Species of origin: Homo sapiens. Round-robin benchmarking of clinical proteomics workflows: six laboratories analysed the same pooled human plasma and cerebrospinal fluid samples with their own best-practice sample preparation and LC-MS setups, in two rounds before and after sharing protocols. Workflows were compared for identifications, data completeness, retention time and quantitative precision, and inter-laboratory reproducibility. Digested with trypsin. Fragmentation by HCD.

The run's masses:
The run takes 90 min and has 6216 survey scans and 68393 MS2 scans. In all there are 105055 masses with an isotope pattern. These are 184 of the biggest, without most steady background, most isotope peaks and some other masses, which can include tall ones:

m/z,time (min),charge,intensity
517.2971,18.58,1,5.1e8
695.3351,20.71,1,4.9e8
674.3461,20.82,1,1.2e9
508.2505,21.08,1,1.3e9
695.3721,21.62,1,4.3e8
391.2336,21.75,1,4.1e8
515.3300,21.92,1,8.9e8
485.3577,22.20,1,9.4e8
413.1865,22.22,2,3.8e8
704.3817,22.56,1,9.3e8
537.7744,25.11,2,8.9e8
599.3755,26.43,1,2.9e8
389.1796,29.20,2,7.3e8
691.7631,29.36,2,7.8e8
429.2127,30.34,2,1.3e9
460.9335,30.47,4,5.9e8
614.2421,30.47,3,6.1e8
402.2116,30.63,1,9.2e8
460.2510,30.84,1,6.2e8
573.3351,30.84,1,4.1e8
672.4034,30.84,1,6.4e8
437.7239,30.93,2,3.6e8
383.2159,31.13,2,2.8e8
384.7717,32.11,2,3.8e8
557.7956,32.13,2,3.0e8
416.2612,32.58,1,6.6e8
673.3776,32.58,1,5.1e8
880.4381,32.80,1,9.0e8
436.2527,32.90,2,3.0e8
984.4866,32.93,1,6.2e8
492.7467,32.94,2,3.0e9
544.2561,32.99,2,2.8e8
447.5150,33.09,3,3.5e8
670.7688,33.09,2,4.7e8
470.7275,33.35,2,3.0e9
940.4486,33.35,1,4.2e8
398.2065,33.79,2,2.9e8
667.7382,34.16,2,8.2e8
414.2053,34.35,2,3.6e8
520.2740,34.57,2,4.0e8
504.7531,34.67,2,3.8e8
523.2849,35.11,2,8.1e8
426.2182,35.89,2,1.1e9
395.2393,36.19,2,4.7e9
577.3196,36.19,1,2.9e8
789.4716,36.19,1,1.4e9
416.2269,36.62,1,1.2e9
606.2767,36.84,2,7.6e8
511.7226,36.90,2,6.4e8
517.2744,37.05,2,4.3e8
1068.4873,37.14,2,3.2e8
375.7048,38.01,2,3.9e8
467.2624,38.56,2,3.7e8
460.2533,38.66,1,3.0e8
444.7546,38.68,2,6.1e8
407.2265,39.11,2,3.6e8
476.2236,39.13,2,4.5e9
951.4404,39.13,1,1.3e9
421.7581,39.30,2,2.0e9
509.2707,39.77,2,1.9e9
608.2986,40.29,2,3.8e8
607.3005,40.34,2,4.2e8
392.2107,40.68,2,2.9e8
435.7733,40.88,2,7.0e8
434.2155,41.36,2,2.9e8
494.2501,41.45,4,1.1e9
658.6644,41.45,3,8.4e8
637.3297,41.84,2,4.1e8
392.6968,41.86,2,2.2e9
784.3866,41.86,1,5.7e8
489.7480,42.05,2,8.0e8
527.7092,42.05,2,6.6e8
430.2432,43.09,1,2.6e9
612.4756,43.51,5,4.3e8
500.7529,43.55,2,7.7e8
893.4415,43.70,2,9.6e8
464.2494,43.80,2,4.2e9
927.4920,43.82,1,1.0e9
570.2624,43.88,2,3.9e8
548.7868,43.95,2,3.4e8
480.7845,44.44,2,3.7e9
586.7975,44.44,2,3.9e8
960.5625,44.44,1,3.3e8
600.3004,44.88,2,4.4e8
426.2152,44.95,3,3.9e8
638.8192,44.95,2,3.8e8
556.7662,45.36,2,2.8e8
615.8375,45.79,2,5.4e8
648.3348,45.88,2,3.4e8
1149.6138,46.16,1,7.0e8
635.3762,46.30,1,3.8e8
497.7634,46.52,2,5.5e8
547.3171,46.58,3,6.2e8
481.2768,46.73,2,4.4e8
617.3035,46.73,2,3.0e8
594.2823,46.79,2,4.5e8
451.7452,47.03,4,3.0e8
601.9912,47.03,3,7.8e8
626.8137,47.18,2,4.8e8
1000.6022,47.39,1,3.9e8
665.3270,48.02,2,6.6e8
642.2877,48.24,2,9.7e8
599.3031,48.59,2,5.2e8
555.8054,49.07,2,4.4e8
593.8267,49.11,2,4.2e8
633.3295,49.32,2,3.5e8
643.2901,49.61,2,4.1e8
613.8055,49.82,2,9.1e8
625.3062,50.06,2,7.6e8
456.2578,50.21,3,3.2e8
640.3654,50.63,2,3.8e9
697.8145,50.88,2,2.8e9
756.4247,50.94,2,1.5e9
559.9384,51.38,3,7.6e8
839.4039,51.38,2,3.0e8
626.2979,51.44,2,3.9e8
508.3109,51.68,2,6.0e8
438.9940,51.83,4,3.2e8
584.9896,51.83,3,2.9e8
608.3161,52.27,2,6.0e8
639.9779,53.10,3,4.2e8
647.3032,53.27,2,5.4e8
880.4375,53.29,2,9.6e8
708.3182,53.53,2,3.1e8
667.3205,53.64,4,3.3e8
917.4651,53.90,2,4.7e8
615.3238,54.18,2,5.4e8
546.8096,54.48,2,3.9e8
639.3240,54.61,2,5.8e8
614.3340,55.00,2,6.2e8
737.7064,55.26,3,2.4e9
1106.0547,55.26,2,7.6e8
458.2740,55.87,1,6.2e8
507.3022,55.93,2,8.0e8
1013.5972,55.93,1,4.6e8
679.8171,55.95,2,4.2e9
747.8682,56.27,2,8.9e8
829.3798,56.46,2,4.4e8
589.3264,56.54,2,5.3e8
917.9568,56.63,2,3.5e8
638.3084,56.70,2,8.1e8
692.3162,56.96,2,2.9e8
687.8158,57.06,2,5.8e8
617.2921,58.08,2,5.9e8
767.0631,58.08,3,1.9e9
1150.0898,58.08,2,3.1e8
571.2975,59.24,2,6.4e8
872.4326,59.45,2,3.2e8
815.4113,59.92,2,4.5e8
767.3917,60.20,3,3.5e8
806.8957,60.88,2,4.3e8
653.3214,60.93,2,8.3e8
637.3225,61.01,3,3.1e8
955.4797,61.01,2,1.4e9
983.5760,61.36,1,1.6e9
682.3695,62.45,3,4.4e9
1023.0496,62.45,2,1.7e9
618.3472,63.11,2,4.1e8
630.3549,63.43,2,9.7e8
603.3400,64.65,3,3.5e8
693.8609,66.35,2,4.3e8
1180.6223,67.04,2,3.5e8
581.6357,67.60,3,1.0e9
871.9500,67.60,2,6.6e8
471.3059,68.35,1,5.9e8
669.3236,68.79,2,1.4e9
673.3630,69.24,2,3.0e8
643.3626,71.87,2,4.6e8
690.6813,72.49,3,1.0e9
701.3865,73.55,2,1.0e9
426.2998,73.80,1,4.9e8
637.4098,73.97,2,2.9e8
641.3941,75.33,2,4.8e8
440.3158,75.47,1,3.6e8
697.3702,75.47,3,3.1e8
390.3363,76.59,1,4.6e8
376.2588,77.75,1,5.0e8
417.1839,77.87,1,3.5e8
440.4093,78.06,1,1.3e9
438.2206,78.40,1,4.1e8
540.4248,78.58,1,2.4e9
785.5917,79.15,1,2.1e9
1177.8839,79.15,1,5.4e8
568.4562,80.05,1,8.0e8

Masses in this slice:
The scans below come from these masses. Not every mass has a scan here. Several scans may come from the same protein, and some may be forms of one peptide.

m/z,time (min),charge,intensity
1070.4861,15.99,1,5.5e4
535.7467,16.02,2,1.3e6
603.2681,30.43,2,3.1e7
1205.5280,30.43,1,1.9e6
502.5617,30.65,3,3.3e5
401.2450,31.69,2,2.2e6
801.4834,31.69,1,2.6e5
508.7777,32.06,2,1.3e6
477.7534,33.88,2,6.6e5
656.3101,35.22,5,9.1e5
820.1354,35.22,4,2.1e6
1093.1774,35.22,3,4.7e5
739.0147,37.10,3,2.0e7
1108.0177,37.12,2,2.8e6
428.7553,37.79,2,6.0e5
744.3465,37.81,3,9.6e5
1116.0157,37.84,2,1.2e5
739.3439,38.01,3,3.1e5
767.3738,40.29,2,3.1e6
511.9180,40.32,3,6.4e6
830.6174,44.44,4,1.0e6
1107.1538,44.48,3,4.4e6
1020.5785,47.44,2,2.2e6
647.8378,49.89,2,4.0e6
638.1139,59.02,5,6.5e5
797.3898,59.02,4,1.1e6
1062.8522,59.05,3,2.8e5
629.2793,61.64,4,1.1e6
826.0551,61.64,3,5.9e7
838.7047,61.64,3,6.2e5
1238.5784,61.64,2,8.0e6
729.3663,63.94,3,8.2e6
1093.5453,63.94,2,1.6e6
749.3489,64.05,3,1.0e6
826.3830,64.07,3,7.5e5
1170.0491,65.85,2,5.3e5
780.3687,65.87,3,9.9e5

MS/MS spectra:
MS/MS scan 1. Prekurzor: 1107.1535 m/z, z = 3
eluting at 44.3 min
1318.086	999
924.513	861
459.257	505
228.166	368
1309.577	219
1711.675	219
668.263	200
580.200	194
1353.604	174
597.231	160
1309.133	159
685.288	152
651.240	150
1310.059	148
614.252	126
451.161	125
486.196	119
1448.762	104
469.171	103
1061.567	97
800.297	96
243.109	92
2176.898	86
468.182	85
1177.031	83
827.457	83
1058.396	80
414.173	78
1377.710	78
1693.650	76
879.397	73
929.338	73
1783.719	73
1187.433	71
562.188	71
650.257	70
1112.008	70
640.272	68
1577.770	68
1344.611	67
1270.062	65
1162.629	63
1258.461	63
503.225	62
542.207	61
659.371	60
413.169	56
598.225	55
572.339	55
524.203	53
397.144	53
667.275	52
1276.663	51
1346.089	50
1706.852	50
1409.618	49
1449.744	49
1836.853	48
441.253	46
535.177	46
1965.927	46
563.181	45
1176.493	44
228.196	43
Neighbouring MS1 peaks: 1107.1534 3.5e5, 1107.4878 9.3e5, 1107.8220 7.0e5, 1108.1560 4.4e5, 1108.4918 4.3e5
Assigned peaks: 243.109 = int NQ; 413.169 = int PGEE; 414.173 = int GNNQ; 459.257 = y4; 468.182 = b5-H2O; 469.171 = b5-NH3; 486.196 = b5; 542.207 = int PGEEE; 572.339 = y5; 597.231 = b6-NH3; 614.252 = b6; 659.371 = y6; 667.275 = b7-H2O; 668.263 = b7-NH3; 685.288 = b7; 827.457 = y8; 924.513 = y9; 1061.567 = y10; 1112.008 = y20++; 1162.629 = y11; 1276.663 = y12; 1309.577 = y24-NH3++; 1318.086 = y24++; 1344.611 = y25-H2O++; 1353.604 = y25++; 1377.710 = y13; 1448.762 = y14; 1577.770 = y15; 1706.852 = y16
Top candidate: AEGNNQAPGEEEEEEEEATNTHPPASLPSQK
Est. probability: 99%
Also possible: none

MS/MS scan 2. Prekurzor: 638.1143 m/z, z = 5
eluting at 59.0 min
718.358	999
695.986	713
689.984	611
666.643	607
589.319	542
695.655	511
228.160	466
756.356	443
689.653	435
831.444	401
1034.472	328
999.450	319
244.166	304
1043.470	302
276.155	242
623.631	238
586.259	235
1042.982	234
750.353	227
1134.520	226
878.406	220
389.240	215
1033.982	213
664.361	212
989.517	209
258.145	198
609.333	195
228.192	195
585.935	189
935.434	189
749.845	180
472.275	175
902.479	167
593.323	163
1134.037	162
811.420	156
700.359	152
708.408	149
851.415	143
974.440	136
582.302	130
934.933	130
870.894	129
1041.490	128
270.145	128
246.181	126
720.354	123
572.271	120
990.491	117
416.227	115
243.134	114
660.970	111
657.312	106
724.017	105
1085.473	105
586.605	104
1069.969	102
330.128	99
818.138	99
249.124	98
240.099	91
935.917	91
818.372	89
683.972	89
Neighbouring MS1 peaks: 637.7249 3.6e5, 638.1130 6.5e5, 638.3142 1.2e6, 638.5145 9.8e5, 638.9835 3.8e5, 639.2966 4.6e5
Assigned peaks: 243.134 = int EL; 258.145 = b2; 276.155 = y2; 330.128 = int EAE; 389.240 = y3; 416.227 = y7++; 585.935 = b15+++; 589.319 = y5; 623.631 = b16+++; 666.643 = b17+++; 695.655 = b18+++; 695.986 = b18+++ isotope; 700.359 = y6-H2O; 718.358 = y6; 749.845 = b13++; 750.353 = b13++ isotope; 831.444 = y7; 878.406 = b15++; 902.479 = y8; 934.933 = b16++; 935.434 = b16++ isotope; 989.517 = y9; 999.450 = b17++; 1033.982 = b18-H2O++; 1034.472 = b18-NH3++; 1042.982 = b18++; 1134.037 = b20-H2O++; 1134.520 = b20-NH3++
Top candidate: KEEEGSANRRPEDQELESLSAIEAELEK
Est. probability: 90%
Also possible: none

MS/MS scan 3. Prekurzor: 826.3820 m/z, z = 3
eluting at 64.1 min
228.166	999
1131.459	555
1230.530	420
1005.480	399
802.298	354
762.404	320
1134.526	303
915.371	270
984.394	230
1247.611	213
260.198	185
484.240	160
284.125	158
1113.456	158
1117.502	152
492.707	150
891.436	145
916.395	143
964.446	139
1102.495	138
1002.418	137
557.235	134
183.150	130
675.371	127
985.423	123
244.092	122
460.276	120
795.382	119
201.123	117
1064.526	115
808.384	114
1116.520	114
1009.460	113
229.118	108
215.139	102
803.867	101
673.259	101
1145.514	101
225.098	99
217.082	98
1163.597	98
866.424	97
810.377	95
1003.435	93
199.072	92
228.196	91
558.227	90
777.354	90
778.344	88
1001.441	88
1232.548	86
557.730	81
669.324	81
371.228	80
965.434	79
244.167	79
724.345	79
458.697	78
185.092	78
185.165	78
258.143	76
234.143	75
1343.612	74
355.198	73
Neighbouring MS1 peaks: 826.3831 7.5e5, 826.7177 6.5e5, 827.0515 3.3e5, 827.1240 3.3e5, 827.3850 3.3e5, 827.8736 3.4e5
Assigned peaks: 199.072 = int SE-H2O; 201.123 = int LS; 217.082 = int SE; 225.098 = b2; 229.118 = int EV; 244.092 = int EN; 260.198 = y2; 371.228 = y3-H2O; 460.276 = y4; 492.707 = b9-H2O++; 557.235 = b10-H2O++; 558.227 = b5; 673.259 = b6; 675.371 = y6; 762.404 = y7; 802.298 = b7; 891.436 = y8; 915.371 = b8; 984.394 = b9-H2O; 1002.418 = b9; 1005.480 = y9; 1113.456 = b10-H2O; 1116.520 = y10-H2O; 1117.502 = y10-NH3; 1131.459 = b10; 1134.526 = y10; 1230.530 = b11; 1247.611 = y11; 1343.612 = b12
Top candidate: HSGFEDELSEVLENQ[+0.9840]SSQAELK
Est. probability: 95%
Also possible: HSGFEDELSEVLEN[+0.9840]QSSQAELK (confidence 5%)

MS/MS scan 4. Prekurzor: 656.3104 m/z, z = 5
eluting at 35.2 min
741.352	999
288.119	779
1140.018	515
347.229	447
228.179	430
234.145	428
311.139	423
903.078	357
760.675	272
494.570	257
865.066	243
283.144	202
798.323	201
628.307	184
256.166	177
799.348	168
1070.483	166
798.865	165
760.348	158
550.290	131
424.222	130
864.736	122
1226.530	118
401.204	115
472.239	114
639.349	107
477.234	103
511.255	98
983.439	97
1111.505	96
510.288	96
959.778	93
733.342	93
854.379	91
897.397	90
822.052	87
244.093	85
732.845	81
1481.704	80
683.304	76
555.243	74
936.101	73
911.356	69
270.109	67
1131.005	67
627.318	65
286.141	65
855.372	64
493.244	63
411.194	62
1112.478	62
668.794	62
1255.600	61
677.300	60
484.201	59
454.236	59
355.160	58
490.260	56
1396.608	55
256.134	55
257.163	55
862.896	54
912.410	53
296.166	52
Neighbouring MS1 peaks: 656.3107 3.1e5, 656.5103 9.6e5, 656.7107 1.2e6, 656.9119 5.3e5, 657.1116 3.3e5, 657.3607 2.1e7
Assigned peaks: 244.093 = int QD; 256.166 = int ALA; 257.163 = y2-H2O; 270.109 = b3-H2O; 286.141 = int AVD; 288.119 = b3; 355.160 = int PGAE; 401.204 = b4; 472.239 = b5; 484.201 = int PGAEE; 490.260 = y4; 494.570 = y13+++; 555.243 = int PGAEEA; 627.318 = y5; 628.307 = y11++; 732.845 = b16-H2O++; 733.342 = b16-NH3++; 741.352 = y13++; 760.348 = y21+++; 798.865 = y14++; 822.052 = y23+++; 854.379 = y15-NH3++; 862.896 = y15++; 864.736 = y25+++; 865.066 = y25+++ isotope; 903.078 = y26+++; 936.101 = y27+++; 959.778 = y28+++; 1070.483 = y9; 1131.005 = y21-H2O++; 1140.018 = y21++; 1255.600 = y11; 1481.704 = y13
Top candidate: SEALAVDGAGKPGAEEAQDPEGKGEQEHSQQK
Est. probability: 90%
Also possible: none

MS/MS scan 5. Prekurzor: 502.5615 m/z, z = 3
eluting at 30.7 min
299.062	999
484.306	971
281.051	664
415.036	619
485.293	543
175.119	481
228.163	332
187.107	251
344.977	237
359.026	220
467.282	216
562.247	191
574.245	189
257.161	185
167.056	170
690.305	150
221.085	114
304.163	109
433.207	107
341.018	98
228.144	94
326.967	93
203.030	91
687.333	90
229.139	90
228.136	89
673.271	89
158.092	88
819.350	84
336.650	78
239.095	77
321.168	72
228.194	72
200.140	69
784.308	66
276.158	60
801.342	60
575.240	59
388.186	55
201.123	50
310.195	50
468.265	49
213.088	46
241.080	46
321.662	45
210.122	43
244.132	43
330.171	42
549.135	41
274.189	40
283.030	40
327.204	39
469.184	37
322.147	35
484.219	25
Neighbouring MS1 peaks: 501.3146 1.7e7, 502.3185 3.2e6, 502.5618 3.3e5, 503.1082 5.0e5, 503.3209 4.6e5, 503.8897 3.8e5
Assigned peaks: 158.092 = y1-NH3; 175.119 = y1; 304.163 = y2; 336.650 = y5-H2O++; 388.186 = b4; 433.207 = y3; 562.247 = y4; 574.245 = b6; 673.271 = y5-NH3; 687.333 = b7; 690.305 = y5; 801.342 = y6-H2O; 819.350 = y6
Top candidate: GGK[+58.0055]SGELEQEEER
Est. probability: 70%
Also possible: none

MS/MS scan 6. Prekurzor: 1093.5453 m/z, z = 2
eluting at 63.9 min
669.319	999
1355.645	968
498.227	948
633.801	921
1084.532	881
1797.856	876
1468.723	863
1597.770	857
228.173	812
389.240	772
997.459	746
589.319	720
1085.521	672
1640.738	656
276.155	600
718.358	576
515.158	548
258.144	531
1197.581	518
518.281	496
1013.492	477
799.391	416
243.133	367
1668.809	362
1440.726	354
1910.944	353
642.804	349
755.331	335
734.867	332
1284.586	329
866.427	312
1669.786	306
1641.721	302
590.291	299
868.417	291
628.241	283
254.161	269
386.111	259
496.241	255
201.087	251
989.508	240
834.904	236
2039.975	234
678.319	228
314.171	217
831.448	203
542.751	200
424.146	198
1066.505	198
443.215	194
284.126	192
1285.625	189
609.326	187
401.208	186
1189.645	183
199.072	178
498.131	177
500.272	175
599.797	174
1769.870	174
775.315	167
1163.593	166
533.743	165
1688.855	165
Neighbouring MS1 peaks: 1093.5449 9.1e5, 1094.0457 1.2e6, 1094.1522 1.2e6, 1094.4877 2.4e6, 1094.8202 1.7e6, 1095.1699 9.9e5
Against scan 2, the neutral mass is about 1000.46 Da lighter. The peaks in common include scan 2's y2, y3, y5, y6, y7 and y9. Shifted by that mass, divided by the ion's charge: that scan's b18++ to 542.751 (b9++ here).
Assigned peaks: 201.087 = int EA; 243.133 = int EL; 254.161 = b2; 258.144 = y2-H2O; 276.155 = y2; 314.171 = int AIE; 389.240 = y3; 443.215 = int IEAE; 498.227 = b4; 500.272 = y4-H2O; 518.281 = y4; 533.743 = b9-H2O++; 542.751 = b9++; 589.319 = y5; 590.291 = b10-H2O++; 633.801 = b11-H2O++; 642.804 = b11++; 669.319 = b12-H2O++; 678.319 = b12++; 718.358 = y6; 734.867 = b13++; 755.331 = b6; 799.391 = b14++; 831.448 = y7; 834.904 = b15++; 868.417 = b7; 989.508 = y9; 997.459 = b8; 1084.532 = p-H2O++; 1189.645 = y11; 1197.581 = b10; 1284.586 = b11; 1355.645 = b12; 1440.726 = a13; 1468.723 = b13; 1597.770 = b14; 1668.809 = b15; 1688.855 = y15; 1797.856 = b16; 1910.944 = b17; 2039.975 = b18
Top candidate: RPEDQELESLSAIEAELEK
Est. probability: 99%
Also possible: none

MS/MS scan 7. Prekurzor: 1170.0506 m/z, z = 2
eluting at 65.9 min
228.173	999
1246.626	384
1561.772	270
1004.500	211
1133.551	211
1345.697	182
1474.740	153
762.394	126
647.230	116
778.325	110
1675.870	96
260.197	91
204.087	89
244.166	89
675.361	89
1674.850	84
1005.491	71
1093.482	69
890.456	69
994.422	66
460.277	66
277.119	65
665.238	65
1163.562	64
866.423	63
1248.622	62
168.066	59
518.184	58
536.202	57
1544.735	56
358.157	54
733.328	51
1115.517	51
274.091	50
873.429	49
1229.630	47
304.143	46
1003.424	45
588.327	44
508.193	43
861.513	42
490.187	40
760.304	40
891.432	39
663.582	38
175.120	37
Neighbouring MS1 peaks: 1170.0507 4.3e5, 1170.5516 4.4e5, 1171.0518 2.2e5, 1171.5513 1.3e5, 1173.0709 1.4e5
Compared with scan 3, the neutral mass is about 138.04 Da lighter. Shared peaks include that scan's y2, y4, y6 and y7.
Assigned peaks: 260.197 = y2; 277.119 = int FE; 460.277 = y4; 518.184 = b5-H2O; 536.202 = b5; 588.327 = y5; 647.230 = b6-H2O; 665.238 = b6; 675.361 = y6; 762.394 = y7; 778.325 = b7; 873.429 = y8-NH3; 890.456 = y8; 1004.500 = y9; 1093.482 = b10; 1115.517 = y10-H2O; 1133.551 = y10; 1246.626 = y11; 1345.697 = y12; 1474.740 = y13; 1544.735 = y14-NH3; 1561.772 = y14; 1674.850 = y15
Top candidate: SGFEDELSEVLENQSSQAELK
Est. probability: 99%
Also possible: none

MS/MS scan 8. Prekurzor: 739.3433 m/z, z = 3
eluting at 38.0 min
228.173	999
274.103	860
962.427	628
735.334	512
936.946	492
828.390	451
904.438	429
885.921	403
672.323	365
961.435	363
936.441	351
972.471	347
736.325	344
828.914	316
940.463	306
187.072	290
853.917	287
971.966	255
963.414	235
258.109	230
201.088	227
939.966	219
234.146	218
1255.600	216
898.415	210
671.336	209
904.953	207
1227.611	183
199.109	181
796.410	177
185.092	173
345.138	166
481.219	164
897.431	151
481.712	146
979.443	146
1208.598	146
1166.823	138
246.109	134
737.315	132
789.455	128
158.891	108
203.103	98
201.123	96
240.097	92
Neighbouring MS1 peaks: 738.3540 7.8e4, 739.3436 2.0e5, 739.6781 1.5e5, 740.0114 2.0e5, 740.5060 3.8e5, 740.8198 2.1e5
Assigned peaks: 234.146 = y2; 240.097 = int GEA-H2O; 246.109 = a3; 258.109 = int GEA; 274.103 = b3; 345.138 = b4; 481.219 = y8++; 671.336 = y6-CH4SO; 735.334 = y6; 853.917 = y16-CH4SO++; 885.921 = y16++; 897.431 = y8-CH4SO; 936.441 = y17++; 936.946 = y17++ isotope; 939.966 = y18-CH4SO++; 940.463 = y18-CH4SO++ isotope; 961.435 = y8; 971.966 = y18++; 972.471 = y18++ isotope; 1255.600 = b13
Top candidate: SGEATDGARPQ[+0.9840]ALPEPM[+15.9949]QESK
Est. probability: 75%
Also possible: SGEATDGARPQ[+0.9840]ALPEP[+15.9949]MQESK (confidence 5%)

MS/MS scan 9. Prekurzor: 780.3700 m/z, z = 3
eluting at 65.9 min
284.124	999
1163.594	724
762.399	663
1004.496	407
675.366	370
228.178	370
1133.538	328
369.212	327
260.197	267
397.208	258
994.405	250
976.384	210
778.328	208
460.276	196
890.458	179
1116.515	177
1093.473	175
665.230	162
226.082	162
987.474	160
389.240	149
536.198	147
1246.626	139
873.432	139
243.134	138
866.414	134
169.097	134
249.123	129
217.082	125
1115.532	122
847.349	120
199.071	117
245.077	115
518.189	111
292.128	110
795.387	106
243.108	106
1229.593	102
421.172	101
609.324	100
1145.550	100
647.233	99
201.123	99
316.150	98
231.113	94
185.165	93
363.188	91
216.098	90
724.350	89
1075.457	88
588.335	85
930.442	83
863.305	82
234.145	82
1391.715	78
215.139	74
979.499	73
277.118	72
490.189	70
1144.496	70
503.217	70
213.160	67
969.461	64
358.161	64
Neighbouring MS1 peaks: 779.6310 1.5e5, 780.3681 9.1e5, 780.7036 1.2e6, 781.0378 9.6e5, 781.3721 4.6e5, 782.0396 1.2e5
The same neutral mass as scan 7, at another charge and at about the same time. Shared peaks include scan 7's y4, y5, y6, y7, y8, y9, y10 and y11.
Assigned peaks: 185.165 = int VL-CO; 199.071 = int SE-H2O; 201.123 = int LS; 213.160 = int VL; 215.139 = int EL-CO; 216.098 = int QS; 217.082 = int SE; 243.108 = int NQ; 243.134 = int EL; 245.077 = int ED; 249.123 = int FE-CO; 260.197 = y2; 277.118 = int FE; 292.128 = b3; 316.150 = int SEV; 358.161 = int DEL; 389.240 = y3; 421.172 = b4; 460.276 = y4; 518.189 = b5-H2O; 536.198 = b5; 588.335 = y5; 647.233 = b6-H2O; 675.366 = y6; 762.399 = y7; 778.328 = b7; 847.349 = b8-H2O; 873.432 = y8-NH3; 890.458 = y8; 976.384 = b9-H2O; 987.474 = y9-NH3; 994.405 = b9; 1004.496 = y9; 1075.457 = b10-H2O; 1093.473 = b10; 1115.532 = y10-H2O; 1116.515 = y10-NH3; 1133.538 = y10; 1229.593 = y11-NH3; 1246.626 = y11
Top candidate: SGFEDELSEVLENQSSQAELK
Est. probability: 99%
Also possible: none

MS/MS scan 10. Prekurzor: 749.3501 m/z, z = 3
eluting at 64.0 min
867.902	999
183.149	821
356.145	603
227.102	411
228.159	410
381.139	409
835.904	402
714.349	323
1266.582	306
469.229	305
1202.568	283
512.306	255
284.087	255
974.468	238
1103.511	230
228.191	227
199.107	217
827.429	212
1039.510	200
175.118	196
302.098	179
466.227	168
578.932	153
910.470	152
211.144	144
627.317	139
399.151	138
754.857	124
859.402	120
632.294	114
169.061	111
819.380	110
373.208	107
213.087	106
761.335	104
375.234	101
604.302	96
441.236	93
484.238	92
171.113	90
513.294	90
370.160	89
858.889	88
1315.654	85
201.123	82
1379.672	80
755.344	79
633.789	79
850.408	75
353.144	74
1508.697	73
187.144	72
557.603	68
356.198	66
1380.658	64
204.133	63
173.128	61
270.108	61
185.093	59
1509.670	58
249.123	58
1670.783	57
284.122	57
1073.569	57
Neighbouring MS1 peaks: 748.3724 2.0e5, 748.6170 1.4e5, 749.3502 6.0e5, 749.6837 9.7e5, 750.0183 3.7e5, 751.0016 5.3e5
Assigned peaks: 169.061 = b2-H2O; 175.118 = y1; 270.108 = int GDP; 284.087 = b3-H2O; 302.098 = b3; 356.145 = int PEE; 375.234 = y3; 381.139 = b4-H2O; 399.151 = b4; 469.229 = int IPEE; 627.317 = y5; 632.294 = int PEELY; 633.789 = y10++; 714.349 = y6; 754.857 = y12++; 761.335 = int PEELYE; 819.380 = y13++; 827.429 = y7; 835.904 = y14-CH4SO++; 858.889 = y14-H2O++; 867.902 = y14++; 910.470 = y8-CH4SO; 974.468 = y8; 1039.510 = y9-CH4SO; 1103.511 = y9; 1202.568 = y10-CH4SO; 1266.582 = y10; 1315.654 = y11-CH4SO; 1379.672 = y11; 1508.697 = y12
Top candidate: EGDPIPEELYEM[+15.9949]LSDHSIR
Est. probability: 99%
Also possible: none

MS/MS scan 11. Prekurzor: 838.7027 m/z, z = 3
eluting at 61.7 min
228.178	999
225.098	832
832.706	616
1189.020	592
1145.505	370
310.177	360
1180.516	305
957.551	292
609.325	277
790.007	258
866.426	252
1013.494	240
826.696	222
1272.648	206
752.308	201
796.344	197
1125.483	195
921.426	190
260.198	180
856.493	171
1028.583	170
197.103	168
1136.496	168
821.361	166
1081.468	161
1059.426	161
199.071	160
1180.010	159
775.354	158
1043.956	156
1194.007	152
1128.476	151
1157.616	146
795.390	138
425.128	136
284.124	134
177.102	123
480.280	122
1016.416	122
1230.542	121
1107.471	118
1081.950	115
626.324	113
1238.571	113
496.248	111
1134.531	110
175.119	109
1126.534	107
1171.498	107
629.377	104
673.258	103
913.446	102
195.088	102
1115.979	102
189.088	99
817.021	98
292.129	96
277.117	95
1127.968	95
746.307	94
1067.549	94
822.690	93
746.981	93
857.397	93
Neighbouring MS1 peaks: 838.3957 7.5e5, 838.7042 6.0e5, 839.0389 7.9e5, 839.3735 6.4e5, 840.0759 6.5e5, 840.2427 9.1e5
Assigned peaks: -
Top candidate: no confident match

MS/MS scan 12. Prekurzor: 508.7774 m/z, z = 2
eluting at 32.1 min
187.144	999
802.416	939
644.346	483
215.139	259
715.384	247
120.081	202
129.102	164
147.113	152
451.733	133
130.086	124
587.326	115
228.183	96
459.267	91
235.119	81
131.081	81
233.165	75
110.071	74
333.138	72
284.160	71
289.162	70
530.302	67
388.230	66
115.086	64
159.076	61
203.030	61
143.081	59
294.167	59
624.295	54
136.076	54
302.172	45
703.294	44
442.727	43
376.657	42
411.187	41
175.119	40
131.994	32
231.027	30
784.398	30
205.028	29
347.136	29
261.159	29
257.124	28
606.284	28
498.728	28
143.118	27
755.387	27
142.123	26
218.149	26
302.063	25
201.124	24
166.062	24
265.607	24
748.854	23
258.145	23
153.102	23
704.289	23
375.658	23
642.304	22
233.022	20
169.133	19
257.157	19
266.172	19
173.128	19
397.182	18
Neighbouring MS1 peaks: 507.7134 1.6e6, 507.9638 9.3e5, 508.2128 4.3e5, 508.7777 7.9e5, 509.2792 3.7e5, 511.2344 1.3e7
Assigned peaks: 115.086 = int AA-CO; 131.081 = int SA-CO; 143.081 = int AA; 159.076 = int SA; 173.128 = int LS-CO; 175.119 = y1; 187.144 = a2; 201.124 = int LS; 215.139 = b2; 257.124 = int AGGA; 284.160 = b3-H2O; 289.162 = y3; 294.167 = y7++; 302.172 = b3; 388.230 = y4; 459.267 = y5; 530.302 = y6; 587.326 = y7; 644.346 = y8; 715.384 = y9; 802.416 = y10
Top candidate: TLSAGGAAVGGR
Est. probability: 99%
Also possible: none

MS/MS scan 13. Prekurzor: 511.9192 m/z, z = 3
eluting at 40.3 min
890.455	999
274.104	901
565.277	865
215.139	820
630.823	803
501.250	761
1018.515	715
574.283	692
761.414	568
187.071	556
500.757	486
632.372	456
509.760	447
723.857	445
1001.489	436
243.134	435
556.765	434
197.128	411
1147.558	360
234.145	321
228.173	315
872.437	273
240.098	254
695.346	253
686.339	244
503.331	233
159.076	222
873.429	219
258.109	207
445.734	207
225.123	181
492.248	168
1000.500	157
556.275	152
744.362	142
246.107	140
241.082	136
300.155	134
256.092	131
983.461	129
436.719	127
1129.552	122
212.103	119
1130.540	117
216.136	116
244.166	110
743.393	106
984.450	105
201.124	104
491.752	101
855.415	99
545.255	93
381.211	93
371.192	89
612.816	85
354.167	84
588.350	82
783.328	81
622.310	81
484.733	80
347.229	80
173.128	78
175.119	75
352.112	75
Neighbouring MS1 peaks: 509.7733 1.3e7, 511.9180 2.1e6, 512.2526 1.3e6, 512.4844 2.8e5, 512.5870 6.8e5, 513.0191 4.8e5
Assigned peaks: 159.076 = int GE-CO; 173.128 = int LS-CO; 187.071 = int GE; 201.124 = int LS; 215.139 = int EL-CO; 216.136 = y2-H2O; 225.123 = int EL-H2O; 234.145 = y2; 240.098 = int EQ-H2O; 243.134 = int EL; 246.107 = a3; 256.092 = b3-H2O; 258.109 = int EQ; 274.104 = b3; 300.155 = int GEL; 347.229 = y3; 371.192 = int LEQ; 381.211 = y6++; 445.734 = y7++; 500.757 = y8-H2O++; 501.250 = y8-NH3++; 503.331 = y4; 509.760 = y8++; 565.277 = y9-H2O++; 574.283 = y9++; 622.310 = y10-NH3++; 630.823 = y10++; 632.372 = y5; 686.339 = y11-H2O++; 695.346 = y11++; 723.857 = y12++; 761.414 = y6; 873.429 = y7-NH3; 890.455 = y7; 1000.500 = y8-H2O; 1001.489 = y8-NH3; 1018.515 = y8; 1129.552 = y9-H2O; 1130.540 = y9-NH3; 1147.558 = y9
Top candidate: SGELEQEEERLSK
Est. probability: 99%
Also possible: none

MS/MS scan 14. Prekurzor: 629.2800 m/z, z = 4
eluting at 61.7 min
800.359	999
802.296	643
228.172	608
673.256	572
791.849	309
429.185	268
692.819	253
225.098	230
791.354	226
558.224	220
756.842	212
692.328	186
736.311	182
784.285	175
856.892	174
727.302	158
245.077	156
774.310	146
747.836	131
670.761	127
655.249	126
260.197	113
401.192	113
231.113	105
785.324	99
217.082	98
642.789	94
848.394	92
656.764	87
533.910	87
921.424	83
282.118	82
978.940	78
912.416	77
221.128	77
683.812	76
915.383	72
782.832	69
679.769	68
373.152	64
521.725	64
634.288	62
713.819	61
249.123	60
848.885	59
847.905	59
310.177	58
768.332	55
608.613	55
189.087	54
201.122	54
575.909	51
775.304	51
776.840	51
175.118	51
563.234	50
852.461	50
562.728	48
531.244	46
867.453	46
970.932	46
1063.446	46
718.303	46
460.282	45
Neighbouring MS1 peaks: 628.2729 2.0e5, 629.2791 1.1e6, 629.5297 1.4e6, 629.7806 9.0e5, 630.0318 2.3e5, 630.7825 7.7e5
Against scan 3, the neutral mass is about 36.97 Da heavier. Shared peaks include scan 3's b2, b5, b6, b7, b8, y2 and y4.
Assigned peaks: 189.087 = int SE-CO; 201.122 = int LS; 217.082 = int SE; 225.098 = b2; 245.077 = int ED; 260.197 = y2; 282.118 = b3; 401.192 = a4; 429.185 = b4; 460.282 = y4; 558.224 = b5; 642.789 = y11++; 655.249 = b6-H2O; 673.256 = b6; 683.812 = y12-NH3++; 692.328 = y12++; 747.836 = y13-H2O++; 756.842 = y13++; 784.285 = b7-H2O; 791.354 = y14-H2O++; 791.849 = y14-NH3++; 800.359 = y14++; 802.296 = b7; 847.905 = y15-H2O++; 848.394 = y15-NH3++; 856.892 = y15++; 912.416 = y16-H2O++; 915.383 = b8; 921.424 = y16++; 978.940 = y17++; 1063.446 = b19++
Top candidate: HSGFEDELSEVLENQSSQAELK with a calcium ion in place of two protons (+37.947 Da); the site is not settled
Est. probability: 90%
Also possible: none

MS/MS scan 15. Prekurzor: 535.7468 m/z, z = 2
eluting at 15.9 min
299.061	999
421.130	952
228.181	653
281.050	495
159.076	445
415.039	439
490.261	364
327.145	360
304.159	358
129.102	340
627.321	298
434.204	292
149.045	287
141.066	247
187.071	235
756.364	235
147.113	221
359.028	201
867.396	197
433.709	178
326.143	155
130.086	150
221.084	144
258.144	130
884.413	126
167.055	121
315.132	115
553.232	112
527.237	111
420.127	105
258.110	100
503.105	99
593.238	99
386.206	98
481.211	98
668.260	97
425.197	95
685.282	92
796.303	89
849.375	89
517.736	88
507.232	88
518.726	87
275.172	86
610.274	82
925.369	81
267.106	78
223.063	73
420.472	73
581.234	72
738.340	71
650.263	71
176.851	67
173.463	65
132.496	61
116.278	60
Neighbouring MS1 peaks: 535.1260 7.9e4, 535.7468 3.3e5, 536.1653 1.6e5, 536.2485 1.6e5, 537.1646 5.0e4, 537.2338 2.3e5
Assigned peaks: 129.102 = y1-H2O; 130.086 = y1-NH3; 147.113 = y1; 159.076 = a2; 187.071 = b2; 258.144 = y2-NH3; 275.172 = y2; 315.132 = b3; 386.206 = y3-NH3; 433.709 = y7-H2O++; 434.204 = y7-NH3++; 490.261 = y4; 507.232 = y8++; 527.237 = p-NH3++; 553.232 = a5; 581.234 = b5; 627.321 = y5; 668.260 = b6; 756.364 = y6; 867.396 = y7-NH3; 884.413 = y7
Top candidate: GEQEHSQQK
Est. probability: 99%
Also possible: none

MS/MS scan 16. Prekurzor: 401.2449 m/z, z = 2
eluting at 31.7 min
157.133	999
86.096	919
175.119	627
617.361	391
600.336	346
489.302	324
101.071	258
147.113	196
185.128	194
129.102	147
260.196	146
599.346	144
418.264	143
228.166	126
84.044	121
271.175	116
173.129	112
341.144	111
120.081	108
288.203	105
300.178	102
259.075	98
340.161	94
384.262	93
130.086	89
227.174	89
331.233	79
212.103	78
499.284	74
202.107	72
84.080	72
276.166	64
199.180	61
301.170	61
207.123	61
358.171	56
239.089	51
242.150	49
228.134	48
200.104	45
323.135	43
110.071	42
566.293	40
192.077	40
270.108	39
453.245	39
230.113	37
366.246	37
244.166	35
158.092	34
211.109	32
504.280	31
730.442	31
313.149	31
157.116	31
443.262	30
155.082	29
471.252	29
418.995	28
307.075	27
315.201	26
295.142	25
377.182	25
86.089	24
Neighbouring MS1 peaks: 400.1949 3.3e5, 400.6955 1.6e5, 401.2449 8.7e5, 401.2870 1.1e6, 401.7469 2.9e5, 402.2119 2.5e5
Assigned peaks: 84.044 = Imm-Q-NH3; 84.080 = Imm-K-NH3; 86.096 = Imm-L/I; 101.071 = Imm-Q; 129.102 = y1-H2O; 130.086 = y1-NH3; 147.113 = y1; 157.133 = a2; 185.128 = b2; 200.104 = int QA; 212.103 = int ASA-H2O; 230.113 = int ASA; 242.150 = int LQ; 260.196 = y2; 300.178 = y6-H2O++; 331.233 = y3; 358.171 = int QASA; 418.264 = y4; 443.262 = a5; 453.245 = b5-H2O; 471.252 = b5; 489.302 = y5; 599.346 = y6-H2O; 600.336 = y6-NH3; 617.361 = y6; 730.442 = y7
Top candidate: ALQASALK
Est. probability: 99%
Also possible: none

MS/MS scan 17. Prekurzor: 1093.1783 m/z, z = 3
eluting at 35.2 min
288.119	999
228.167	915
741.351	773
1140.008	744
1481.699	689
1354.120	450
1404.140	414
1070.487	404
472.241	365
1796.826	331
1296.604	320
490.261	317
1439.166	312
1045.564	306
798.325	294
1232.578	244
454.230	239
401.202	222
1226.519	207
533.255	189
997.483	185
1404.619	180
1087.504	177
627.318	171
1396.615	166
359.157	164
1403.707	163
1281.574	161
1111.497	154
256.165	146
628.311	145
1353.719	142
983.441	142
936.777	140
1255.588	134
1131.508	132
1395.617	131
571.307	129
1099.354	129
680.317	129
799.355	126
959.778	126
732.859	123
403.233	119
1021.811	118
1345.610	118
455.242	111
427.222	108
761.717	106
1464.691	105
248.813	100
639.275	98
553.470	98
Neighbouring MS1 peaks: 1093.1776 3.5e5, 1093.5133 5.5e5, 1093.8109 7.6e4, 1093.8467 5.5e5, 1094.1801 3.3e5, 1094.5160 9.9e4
Same neutral mass as scan 4, at another charge and at about the same time. Recurring here: that scan's y4, y5, y9, y11, y11++, y13, y13++ and y21++.
Assigned peaks: 256.165 = int ALA; 288.119 = b3; 401.202 = b4; 403.233 = y3; 454.230 = b5-H2O; 472.241 = b5; 490.261 = y4; 571.307 = b6; 627.318 = y5; 628.311 = y11++; 732.859 = b16-H2O++; 741.351 = y13++; 1070.487 = y9; 1087.504 = p-NH3+++; 1131.508 = y21-NH3++; 1140.008 = y21++; 1232.578 = y23++; 1255.588 = y11; 1296.604 = y25++; 1345.610 = y26-NH3++; 1354.120 = y26++; 1439.166 = y28++; 1464.691 = b16-H2O; 1481.699 = y13; 1796.826 = b19
Top candidate: SEALAVDGAGKPGAEEAQDPEGKGEQEHSQQK
Est. probability: 90%
Also possible: none

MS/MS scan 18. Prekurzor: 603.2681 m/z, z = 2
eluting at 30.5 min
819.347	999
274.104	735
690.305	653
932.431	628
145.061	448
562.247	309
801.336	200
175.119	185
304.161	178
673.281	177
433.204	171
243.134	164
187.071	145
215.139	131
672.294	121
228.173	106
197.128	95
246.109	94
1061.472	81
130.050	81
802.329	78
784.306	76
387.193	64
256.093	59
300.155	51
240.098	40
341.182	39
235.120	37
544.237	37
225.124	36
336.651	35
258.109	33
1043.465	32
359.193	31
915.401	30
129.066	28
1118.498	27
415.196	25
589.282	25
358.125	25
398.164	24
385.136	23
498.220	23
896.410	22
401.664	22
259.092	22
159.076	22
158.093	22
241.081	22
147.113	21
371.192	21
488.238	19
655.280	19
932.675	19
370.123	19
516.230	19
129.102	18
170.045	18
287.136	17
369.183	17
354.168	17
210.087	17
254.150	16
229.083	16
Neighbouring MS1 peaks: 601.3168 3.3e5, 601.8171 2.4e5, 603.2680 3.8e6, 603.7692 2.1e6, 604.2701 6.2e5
Relative to scan 13, this peptide measures about 328.21 Da lighter. Recurring here: scan 13's b3. Shifted by that mass: scan 13's y4 to 175.119 (y1 here), y5 to 304.161 (y2 here), y6 to 433.204 (y3 here), y7 to 562.247 (y4 here), y8 to 690.305 (y5 here).
Assigned peaks: 145.061 = b2; 158.093 = y1-NH3; 159.076 = int GE-CO; 175.119 = y1; 187.071 = int GE; 215.139 = int EL-CO; 225.124 = int EL-H2O; 240.098 = int EQ-H2O; 241.081 = int EE-H2O; 243.134 = int EL; 246.109 = a3; 256.093 = b3-H2O; 258.109 = int EQ; 259.092 = int EE; 274.104 = b3; 287.136 = y2-NH3; 300.155 = int GEL; 304.161 = y2; 336.651 = y5-H2O++; 371.192 = int LEQ; 401.664 = y6-NH3++; 415.196 = y3-H2O; 433.204 = y3; 488.238 = a5; 498.220 = b5-H2O; 516.230 = b5; 544.237 = y4-H2O; 562.247 = y4; 672.294 = y5-H2O; 673.281 = y5-NH3; 690.305 = y5; 801.336 = y6-H2O; 802.329 = y6-NH3; 819.347 = y6; 915.401 = y7-NH3; 932.431 = y7; 1043.465 = y8-H2O; 1061.472 = y8; 1118.498 = y9
Top candidate: SGELEQEEER
Est. probability: 99%
Also possible: none

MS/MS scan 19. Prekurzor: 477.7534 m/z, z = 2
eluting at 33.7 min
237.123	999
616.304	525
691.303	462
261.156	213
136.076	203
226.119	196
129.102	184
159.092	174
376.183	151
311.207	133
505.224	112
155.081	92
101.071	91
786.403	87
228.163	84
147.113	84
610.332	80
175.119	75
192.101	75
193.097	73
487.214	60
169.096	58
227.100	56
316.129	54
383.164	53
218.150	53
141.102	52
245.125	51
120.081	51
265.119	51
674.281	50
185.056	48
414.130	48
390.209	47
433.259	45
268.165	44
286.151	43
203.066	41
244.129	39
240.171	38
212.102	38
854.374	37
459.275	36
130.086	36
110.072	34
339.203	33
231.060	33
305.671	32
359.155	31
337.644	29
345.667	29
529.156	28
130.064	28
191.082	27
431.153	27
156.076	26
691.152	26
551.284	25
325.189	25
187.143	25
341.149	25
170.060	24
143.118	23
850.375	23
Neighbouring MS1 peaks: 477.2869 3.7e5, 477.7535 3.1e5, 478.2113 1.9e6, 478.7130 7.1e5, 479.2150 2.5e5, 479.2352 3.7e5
Assigned peaks: 141.102 = a2; 169.096 = b2; 175.119 = y1; 226.119 = b3; 245.125 = y2-NH3; 311.207 = a4; 339.203 = b4; 390.209 = y4; 616.304 = y6; 786.403 = y8
Top candidate: APGIPEAGSR
Est. probability: 98%
Also possible: none

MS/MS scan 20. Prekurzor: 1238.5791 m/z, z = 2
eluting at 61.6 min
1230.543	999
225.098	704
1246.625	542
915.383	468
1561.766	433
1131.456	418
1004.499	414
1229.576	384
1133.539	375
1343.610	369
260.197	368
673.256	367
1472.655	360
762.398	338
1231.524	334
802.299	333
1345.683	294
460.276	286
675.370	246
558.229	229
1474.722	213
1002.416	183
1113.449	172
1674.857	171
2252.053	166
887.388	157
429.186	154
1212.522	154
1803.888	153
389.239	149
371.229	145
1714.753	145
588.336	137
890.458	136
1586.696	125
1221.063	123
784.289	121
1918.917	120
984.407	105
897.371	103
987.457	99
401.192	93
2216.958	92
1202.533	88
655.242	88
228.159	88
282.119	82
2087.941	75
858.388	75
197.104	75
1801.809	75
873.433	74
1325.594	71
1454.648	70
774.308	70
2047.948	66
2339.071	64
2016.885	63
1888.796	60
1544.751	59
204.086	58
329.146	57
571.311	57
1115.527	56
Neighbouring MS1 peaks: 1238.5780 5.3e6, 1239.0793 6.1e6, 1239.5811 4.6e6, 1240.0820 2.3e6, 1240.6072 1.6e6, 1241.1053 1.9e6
Compared with scan 3, this peptide measures about 0.98 Da lighter. Shared peaks include that scan's b8, b9, b10, b12, y2, y4, y6 and y7. Moved by the same mass: that scan's y8 to 890.458, y9 to 1004.499, y10 to 1133.539, y11 to 1246.625.
Assigned peaks: 197.104 = a2; 225.098 = b2; 260.197 = y2; 282.119 = b3; 329.146 = int QAE; 371.229 = y3-H2O; 389.239 = y3; 401.192 = a4; 429.186 = b4; 460.276 = y4; 558.229 = b5; 571.311 = y5-NH3; 588.336 = y5; 655.242 = b6-H2O; 673.256 = b6; 675.370 = y6; 762.398 = y7; 774.308 = a7; 784.289 = b7-H2O; 802.299 = b7; 873.433 = y8-NH3; 887.388 = a8; 890.458 = y8; 897.371 = b8-H2O; 915.383 = b8; 984.407 = b9-H2O; 1002.416 = b9; 1004.499 = y9; 1113.449 = b10-H2O; 1115.527 = y10-H2O; 1131.456 = b10; 1133.539 = y10; 1212.522 = b11-H2O; 1229.576 = p-H2O++; 1246.625 = y11; 1325.594 = b12-H2O; 1343.610 = b12; 1345.683 = y12; 1454.648 = b13-H2O; 1472.655 = b13; 1474.722 = y13; 1544.751 = y14-NH3; 1561.766 = y14; 1586.696 = b14; 1674.857 = y15; 1714.753 = b15; 1803.888 = y16; 1888.796 = b17; 1918.917 = y17; 2016.885 = b18; 2047.948 = y18; 2216.958 = b20; 2252.053 = y20; 2339.071 = y21
Top candidate: HSGFEDELSEVLENQSSQAELK
Est. probability: 99%
Also possible: none

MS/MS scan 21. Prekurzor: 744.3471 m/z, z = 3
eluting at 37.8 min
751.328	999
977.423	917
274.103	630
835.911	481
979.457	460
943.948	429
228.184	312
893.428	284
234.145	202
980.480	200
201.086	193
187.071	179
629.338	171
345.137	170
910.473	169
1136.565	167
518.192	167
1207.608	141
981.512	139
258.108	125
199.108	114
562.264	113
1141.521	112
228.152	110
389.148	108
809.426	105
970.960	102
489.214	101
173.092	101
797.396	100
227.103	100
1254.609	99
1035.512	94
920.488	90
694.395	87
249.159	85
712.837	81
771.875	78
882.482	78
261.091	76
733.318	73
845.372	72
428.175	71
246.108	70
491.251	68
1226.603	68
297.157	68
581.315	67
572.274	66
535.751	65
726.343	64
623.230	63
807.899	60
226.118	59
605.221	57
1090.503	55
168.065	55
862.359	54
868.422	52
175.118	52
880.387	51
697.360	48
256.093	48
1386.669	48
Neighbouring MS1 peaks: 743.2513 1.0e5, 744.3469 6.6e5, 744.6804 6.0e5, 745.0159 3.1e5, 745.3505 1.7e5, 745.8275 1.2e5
Assigned peaks: 173.092 = y3-H2O++; 187.071 = int GE; 199.108 = int PE-CO; 201.086 = int EA; 226.118 = int PQ; 227.103 = int PE; 234.145 = y2; 246.108 = a3; 256.093 = b3-H2O; 258.108 = int QE; 261.091 = int P[+15.9949]M[+15.9949]; 274.103 = b3; 297.157 = int PQA; 345.137 = b4; 389.148 = int P[+15.9949]M[+15.9949]Q; 428.175 = b5-H2O; 489.214 = y8++; 491.251 = y4; 518.192 = int EP[+15.9949]M[+15.9949]Q; 535.751 = b11++; 562.264 = b12-H2O++; 572.274 = y10-H2O++; 605.221 = int P[+15.9949]M[+15.9949]QES; 733.318 = y6-H2O; 751.328 = y6; 771.875 = y13++; 835.911 = y15++; 845.372 = b9; 862.359 = y7-H2O; 893.428 = y16++; 943.948 = y17++; 970.960 = y18-NH3++; 977.423 = y8; 979.457 = y18++; 1090.503 = y9; 1141.521 = b12; 1226.603 = a13; 1254.609 = b13; 1386.669 = y12
Top candidate: SGEATDGARPQALPEP[+15.9949]M[+15.9949]QESK
Est. probability: 90%
Also possible: none

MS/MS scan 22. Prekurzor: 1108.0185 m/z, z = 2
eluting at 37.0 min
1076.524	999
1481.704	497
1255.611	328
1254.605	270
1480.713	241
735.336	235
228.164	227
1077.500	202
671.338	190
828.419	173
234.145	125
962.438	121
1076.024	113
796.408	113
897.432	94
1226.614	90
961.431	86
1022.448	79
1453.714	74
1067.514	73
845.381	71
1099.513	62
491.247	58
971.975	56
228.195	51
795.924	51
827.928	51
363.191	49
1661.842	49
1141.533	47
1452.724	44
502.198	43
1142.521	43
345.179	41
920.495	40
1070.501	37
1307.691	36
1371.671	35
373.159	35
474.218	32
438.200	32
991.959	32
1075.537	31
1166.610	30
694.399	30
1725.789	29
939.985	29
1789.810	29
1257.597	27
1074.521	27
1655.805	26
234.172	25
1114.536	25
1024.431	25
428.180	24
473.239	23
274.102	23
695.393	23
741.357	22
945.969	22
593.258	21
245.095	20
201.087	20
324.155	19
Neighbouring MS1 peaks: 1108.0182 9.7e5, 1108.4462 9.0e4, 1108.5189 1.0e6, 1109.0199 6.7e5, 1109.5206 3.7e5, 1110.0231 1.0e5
Compared with scan 21, the neutral mass is about 16.00 Da lighter. Recurring here: scan 21's b3, b9, b12, b13, y2 and y4. Moved by the same mass, divided by the ion's charge: scan 21's y6 to 735.336, y8 to 961.431, y9 to 1074.521, y15++ to 827.928.
Assigned peaks: 234.145 = y2; 274.102 = b3; 324.155 = int PEP; 345.179 = y3-H2O; 363.191 = y3; 373.159 = int PM[+15.9949]Q; 428.180 = b5-H2O; 473.239 = y4-H2O; 474.218 = y4-NH3; 491.247 = y4; 502.198 = int EPM[+15.9949]Q; 671.338 = y6-CH4SO; 735.336 = y6; 795.924 = y15-CH4SO++; 827.928 = y15++; 845.381 = b9; 897.432 = y8-CH4SO; 961.431 = y8; 1070.501 = b11; 1074.521 = y9; 1076.024 = p-CH4SO++; 1099.513 = p-NH3++; 1141.533 = b12; 1226.614 = a13; 1254.605 = b13; 1255.611 = y11-H2O; 1452.724 = a15; 1480.713 = b15
Top candidate: SGEATDGARPQALPEPM[+15.9949]QESK
Est. probability: 99%
Also possible: none

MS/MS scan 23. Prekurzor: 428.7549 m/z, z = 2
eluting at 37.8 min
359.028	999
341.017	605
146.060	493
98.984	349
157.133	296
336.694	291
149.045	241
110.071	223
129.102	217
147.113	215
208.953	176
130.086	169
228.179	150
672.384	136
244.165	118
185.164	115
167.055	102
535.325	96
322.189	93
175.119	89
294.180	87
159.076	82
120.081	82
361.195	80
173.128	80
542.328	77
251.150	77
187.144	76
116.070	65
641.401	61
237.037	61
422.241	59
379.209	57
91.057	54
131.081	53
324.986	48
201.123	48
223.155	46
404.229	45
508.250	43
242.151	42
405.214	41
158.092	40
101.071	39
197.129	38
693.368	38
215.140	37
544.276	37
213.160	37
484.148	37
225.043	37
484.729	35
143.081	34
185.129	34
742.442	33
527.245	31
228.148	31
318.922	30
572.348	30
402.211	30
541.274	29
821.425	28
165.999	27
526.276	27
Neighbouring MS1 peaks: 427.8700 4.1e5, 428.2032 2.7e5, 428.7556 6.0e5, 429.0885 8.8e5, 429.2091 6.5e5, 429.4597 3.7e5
Assigned peaks: 101.071 = Imm-Q; 110.071 = Imm-H; 120.081 = Imm-F; 129.102 = y1-H2O; 130.086 = y1-NH3; 147.113 = y1; 157.133 = a2; 185.129 = b2; 294.180 = y2; 322.189 = b3; 336.694 = y5++; 379.209 = int HLQ; 404.229 = y3-H2O; 405.214 = y3-NH3; 422.241 = y3; 526.276 = int HLQF; 535.325 = y4; 672.384 = y5; 693.368 = b6-NH3
Top candidate: AIHLQFK
Est. probability: 99%
Also possible: none

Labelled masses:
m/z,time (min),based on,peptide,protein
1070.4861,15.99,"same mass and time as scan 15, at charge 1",GEQEHSQQK,CHGA
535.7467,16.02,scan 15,GEQEHSQQK,CHGA
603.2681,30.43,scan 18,SGELEQEEER,CHGA
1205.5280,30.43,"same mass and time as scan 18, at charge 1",SGELEQEEER,CHGA
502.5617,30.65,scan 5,GGK[+58.0055]SGELEQEEER (uncertain),"CHGA, if the peptide is right"
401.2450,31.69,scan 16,ALQASALK,ALDOA
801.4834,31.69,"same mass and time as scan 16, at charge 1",ALQASALK,ALDOA
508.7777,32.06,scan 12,TLSAGGAAVGGR,SHISA6
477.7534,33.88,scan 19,APGIPEAGSR,SHISA6
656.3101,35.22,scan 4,SEALAVDGAGKPGAEEAQDPEGKGEQEHSQQK,CHGA
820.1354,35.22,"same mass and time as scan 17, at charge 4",SEALAVDGAGKPGAEEAQDPEGKGEQEHSQQK,CHGA
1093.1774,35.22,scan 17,SEALAVDGAGKPGAEEAQDPEGKGEQEHSQQK,CHGA
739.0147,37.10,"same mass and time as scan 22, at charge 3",SGEATDGARPQALPEPM[+15.9949]QESK,CHGA
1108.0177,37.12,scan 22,SGEATDGARPQALPEPM[+15.9949]QESK,CHGA
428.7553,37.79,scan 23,AIHLQFK,CCN3
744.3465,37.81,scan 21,SGEATDGARPQALPEP[+15.9949]M[+15.9949]QESK,CHGA
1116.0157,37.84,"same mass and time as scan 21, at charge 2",SGEATDGARPQALPEP[+15.9949]M[+15.9949]QESK,CHGA
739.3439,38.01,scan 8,SGEATDGARPQ[+0.9840]ALPEPM[+15.9949]QESK (uncertain),"CHGA, if the peptide is right"
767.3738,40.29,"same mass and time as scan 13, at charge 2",SGELEQEEERLSK,CHGA
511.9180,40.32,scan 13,SGELEQEEERLSK,CHGA
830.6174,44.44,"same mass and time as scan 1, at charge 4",AEGNNQAPGEEEEEEEEATNTHPPASLPSQK,CHGA
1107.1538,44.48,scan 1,AEGNNQAPGEEEEEEEEATNTHPPASLPSQK,CHGA
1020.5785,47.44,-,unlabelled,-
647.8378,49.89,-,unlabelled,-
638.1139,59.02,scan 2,KEEEGSANRRPEDQELESLSAIEAELEK,CHGA
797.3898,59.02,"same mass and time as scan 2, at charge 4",KEEEGSANRRPEDQELESLSAIEAELEK,CHGA
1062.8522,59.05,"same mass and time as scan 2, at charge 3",KEEEGSANRRPEDQELESLSAIEAELEK,CHGA
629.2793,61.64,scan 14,HSGFEDELSEVLENQSSQAELK with a calcium ion in place of two protons (+37.947 Da) (unlocalised),CHGA
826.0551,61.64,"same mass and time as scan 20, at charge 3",HSGFEDELSEVLENQSSQAELK,CHGA
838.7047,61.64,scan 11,unlabelled,-
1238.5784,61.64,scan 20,HSGFEDELSEVLENQSSQAELK,CHGA
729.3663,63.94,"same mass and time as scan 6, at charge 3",RPEDQELESLSAIEAELEK,CHGA
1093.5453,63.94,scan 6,RPEDQELESLSAIEAELEK,CHGA
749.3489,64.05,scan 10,EGDPIPEELYEM[+15.9949]LSDHSIR,PDGFB
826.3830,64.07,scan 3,HSGFEDELSEVLENQ[+0.9840]SSQAELK (site uncertain),CHGA
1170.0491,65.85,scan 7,SGFEDELSEVLENQSSQAELK,CHGA
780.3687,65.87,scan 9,SGFEDELSEVLENQSSQAELK,CHGA

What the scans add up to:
- Scans 1, 2, 3, 4, 6, 7, 9, 13, 14, 15, 17, 18, 20, 21 and 22: 10 peptides of Chromogranin-A (CHGA, P10645). These scans cover residues 97-118, 142-193, 272-303, 322-334 and 419-446 of its 457 residues. Scans 5 and 8 may belong here too.
- Scans 12 and 19: 2 peptides of Protein shisa-6 (SHISA6, Q6ZSJ9). These scans cover residues 34-45 and 64-73 of its 500 residues.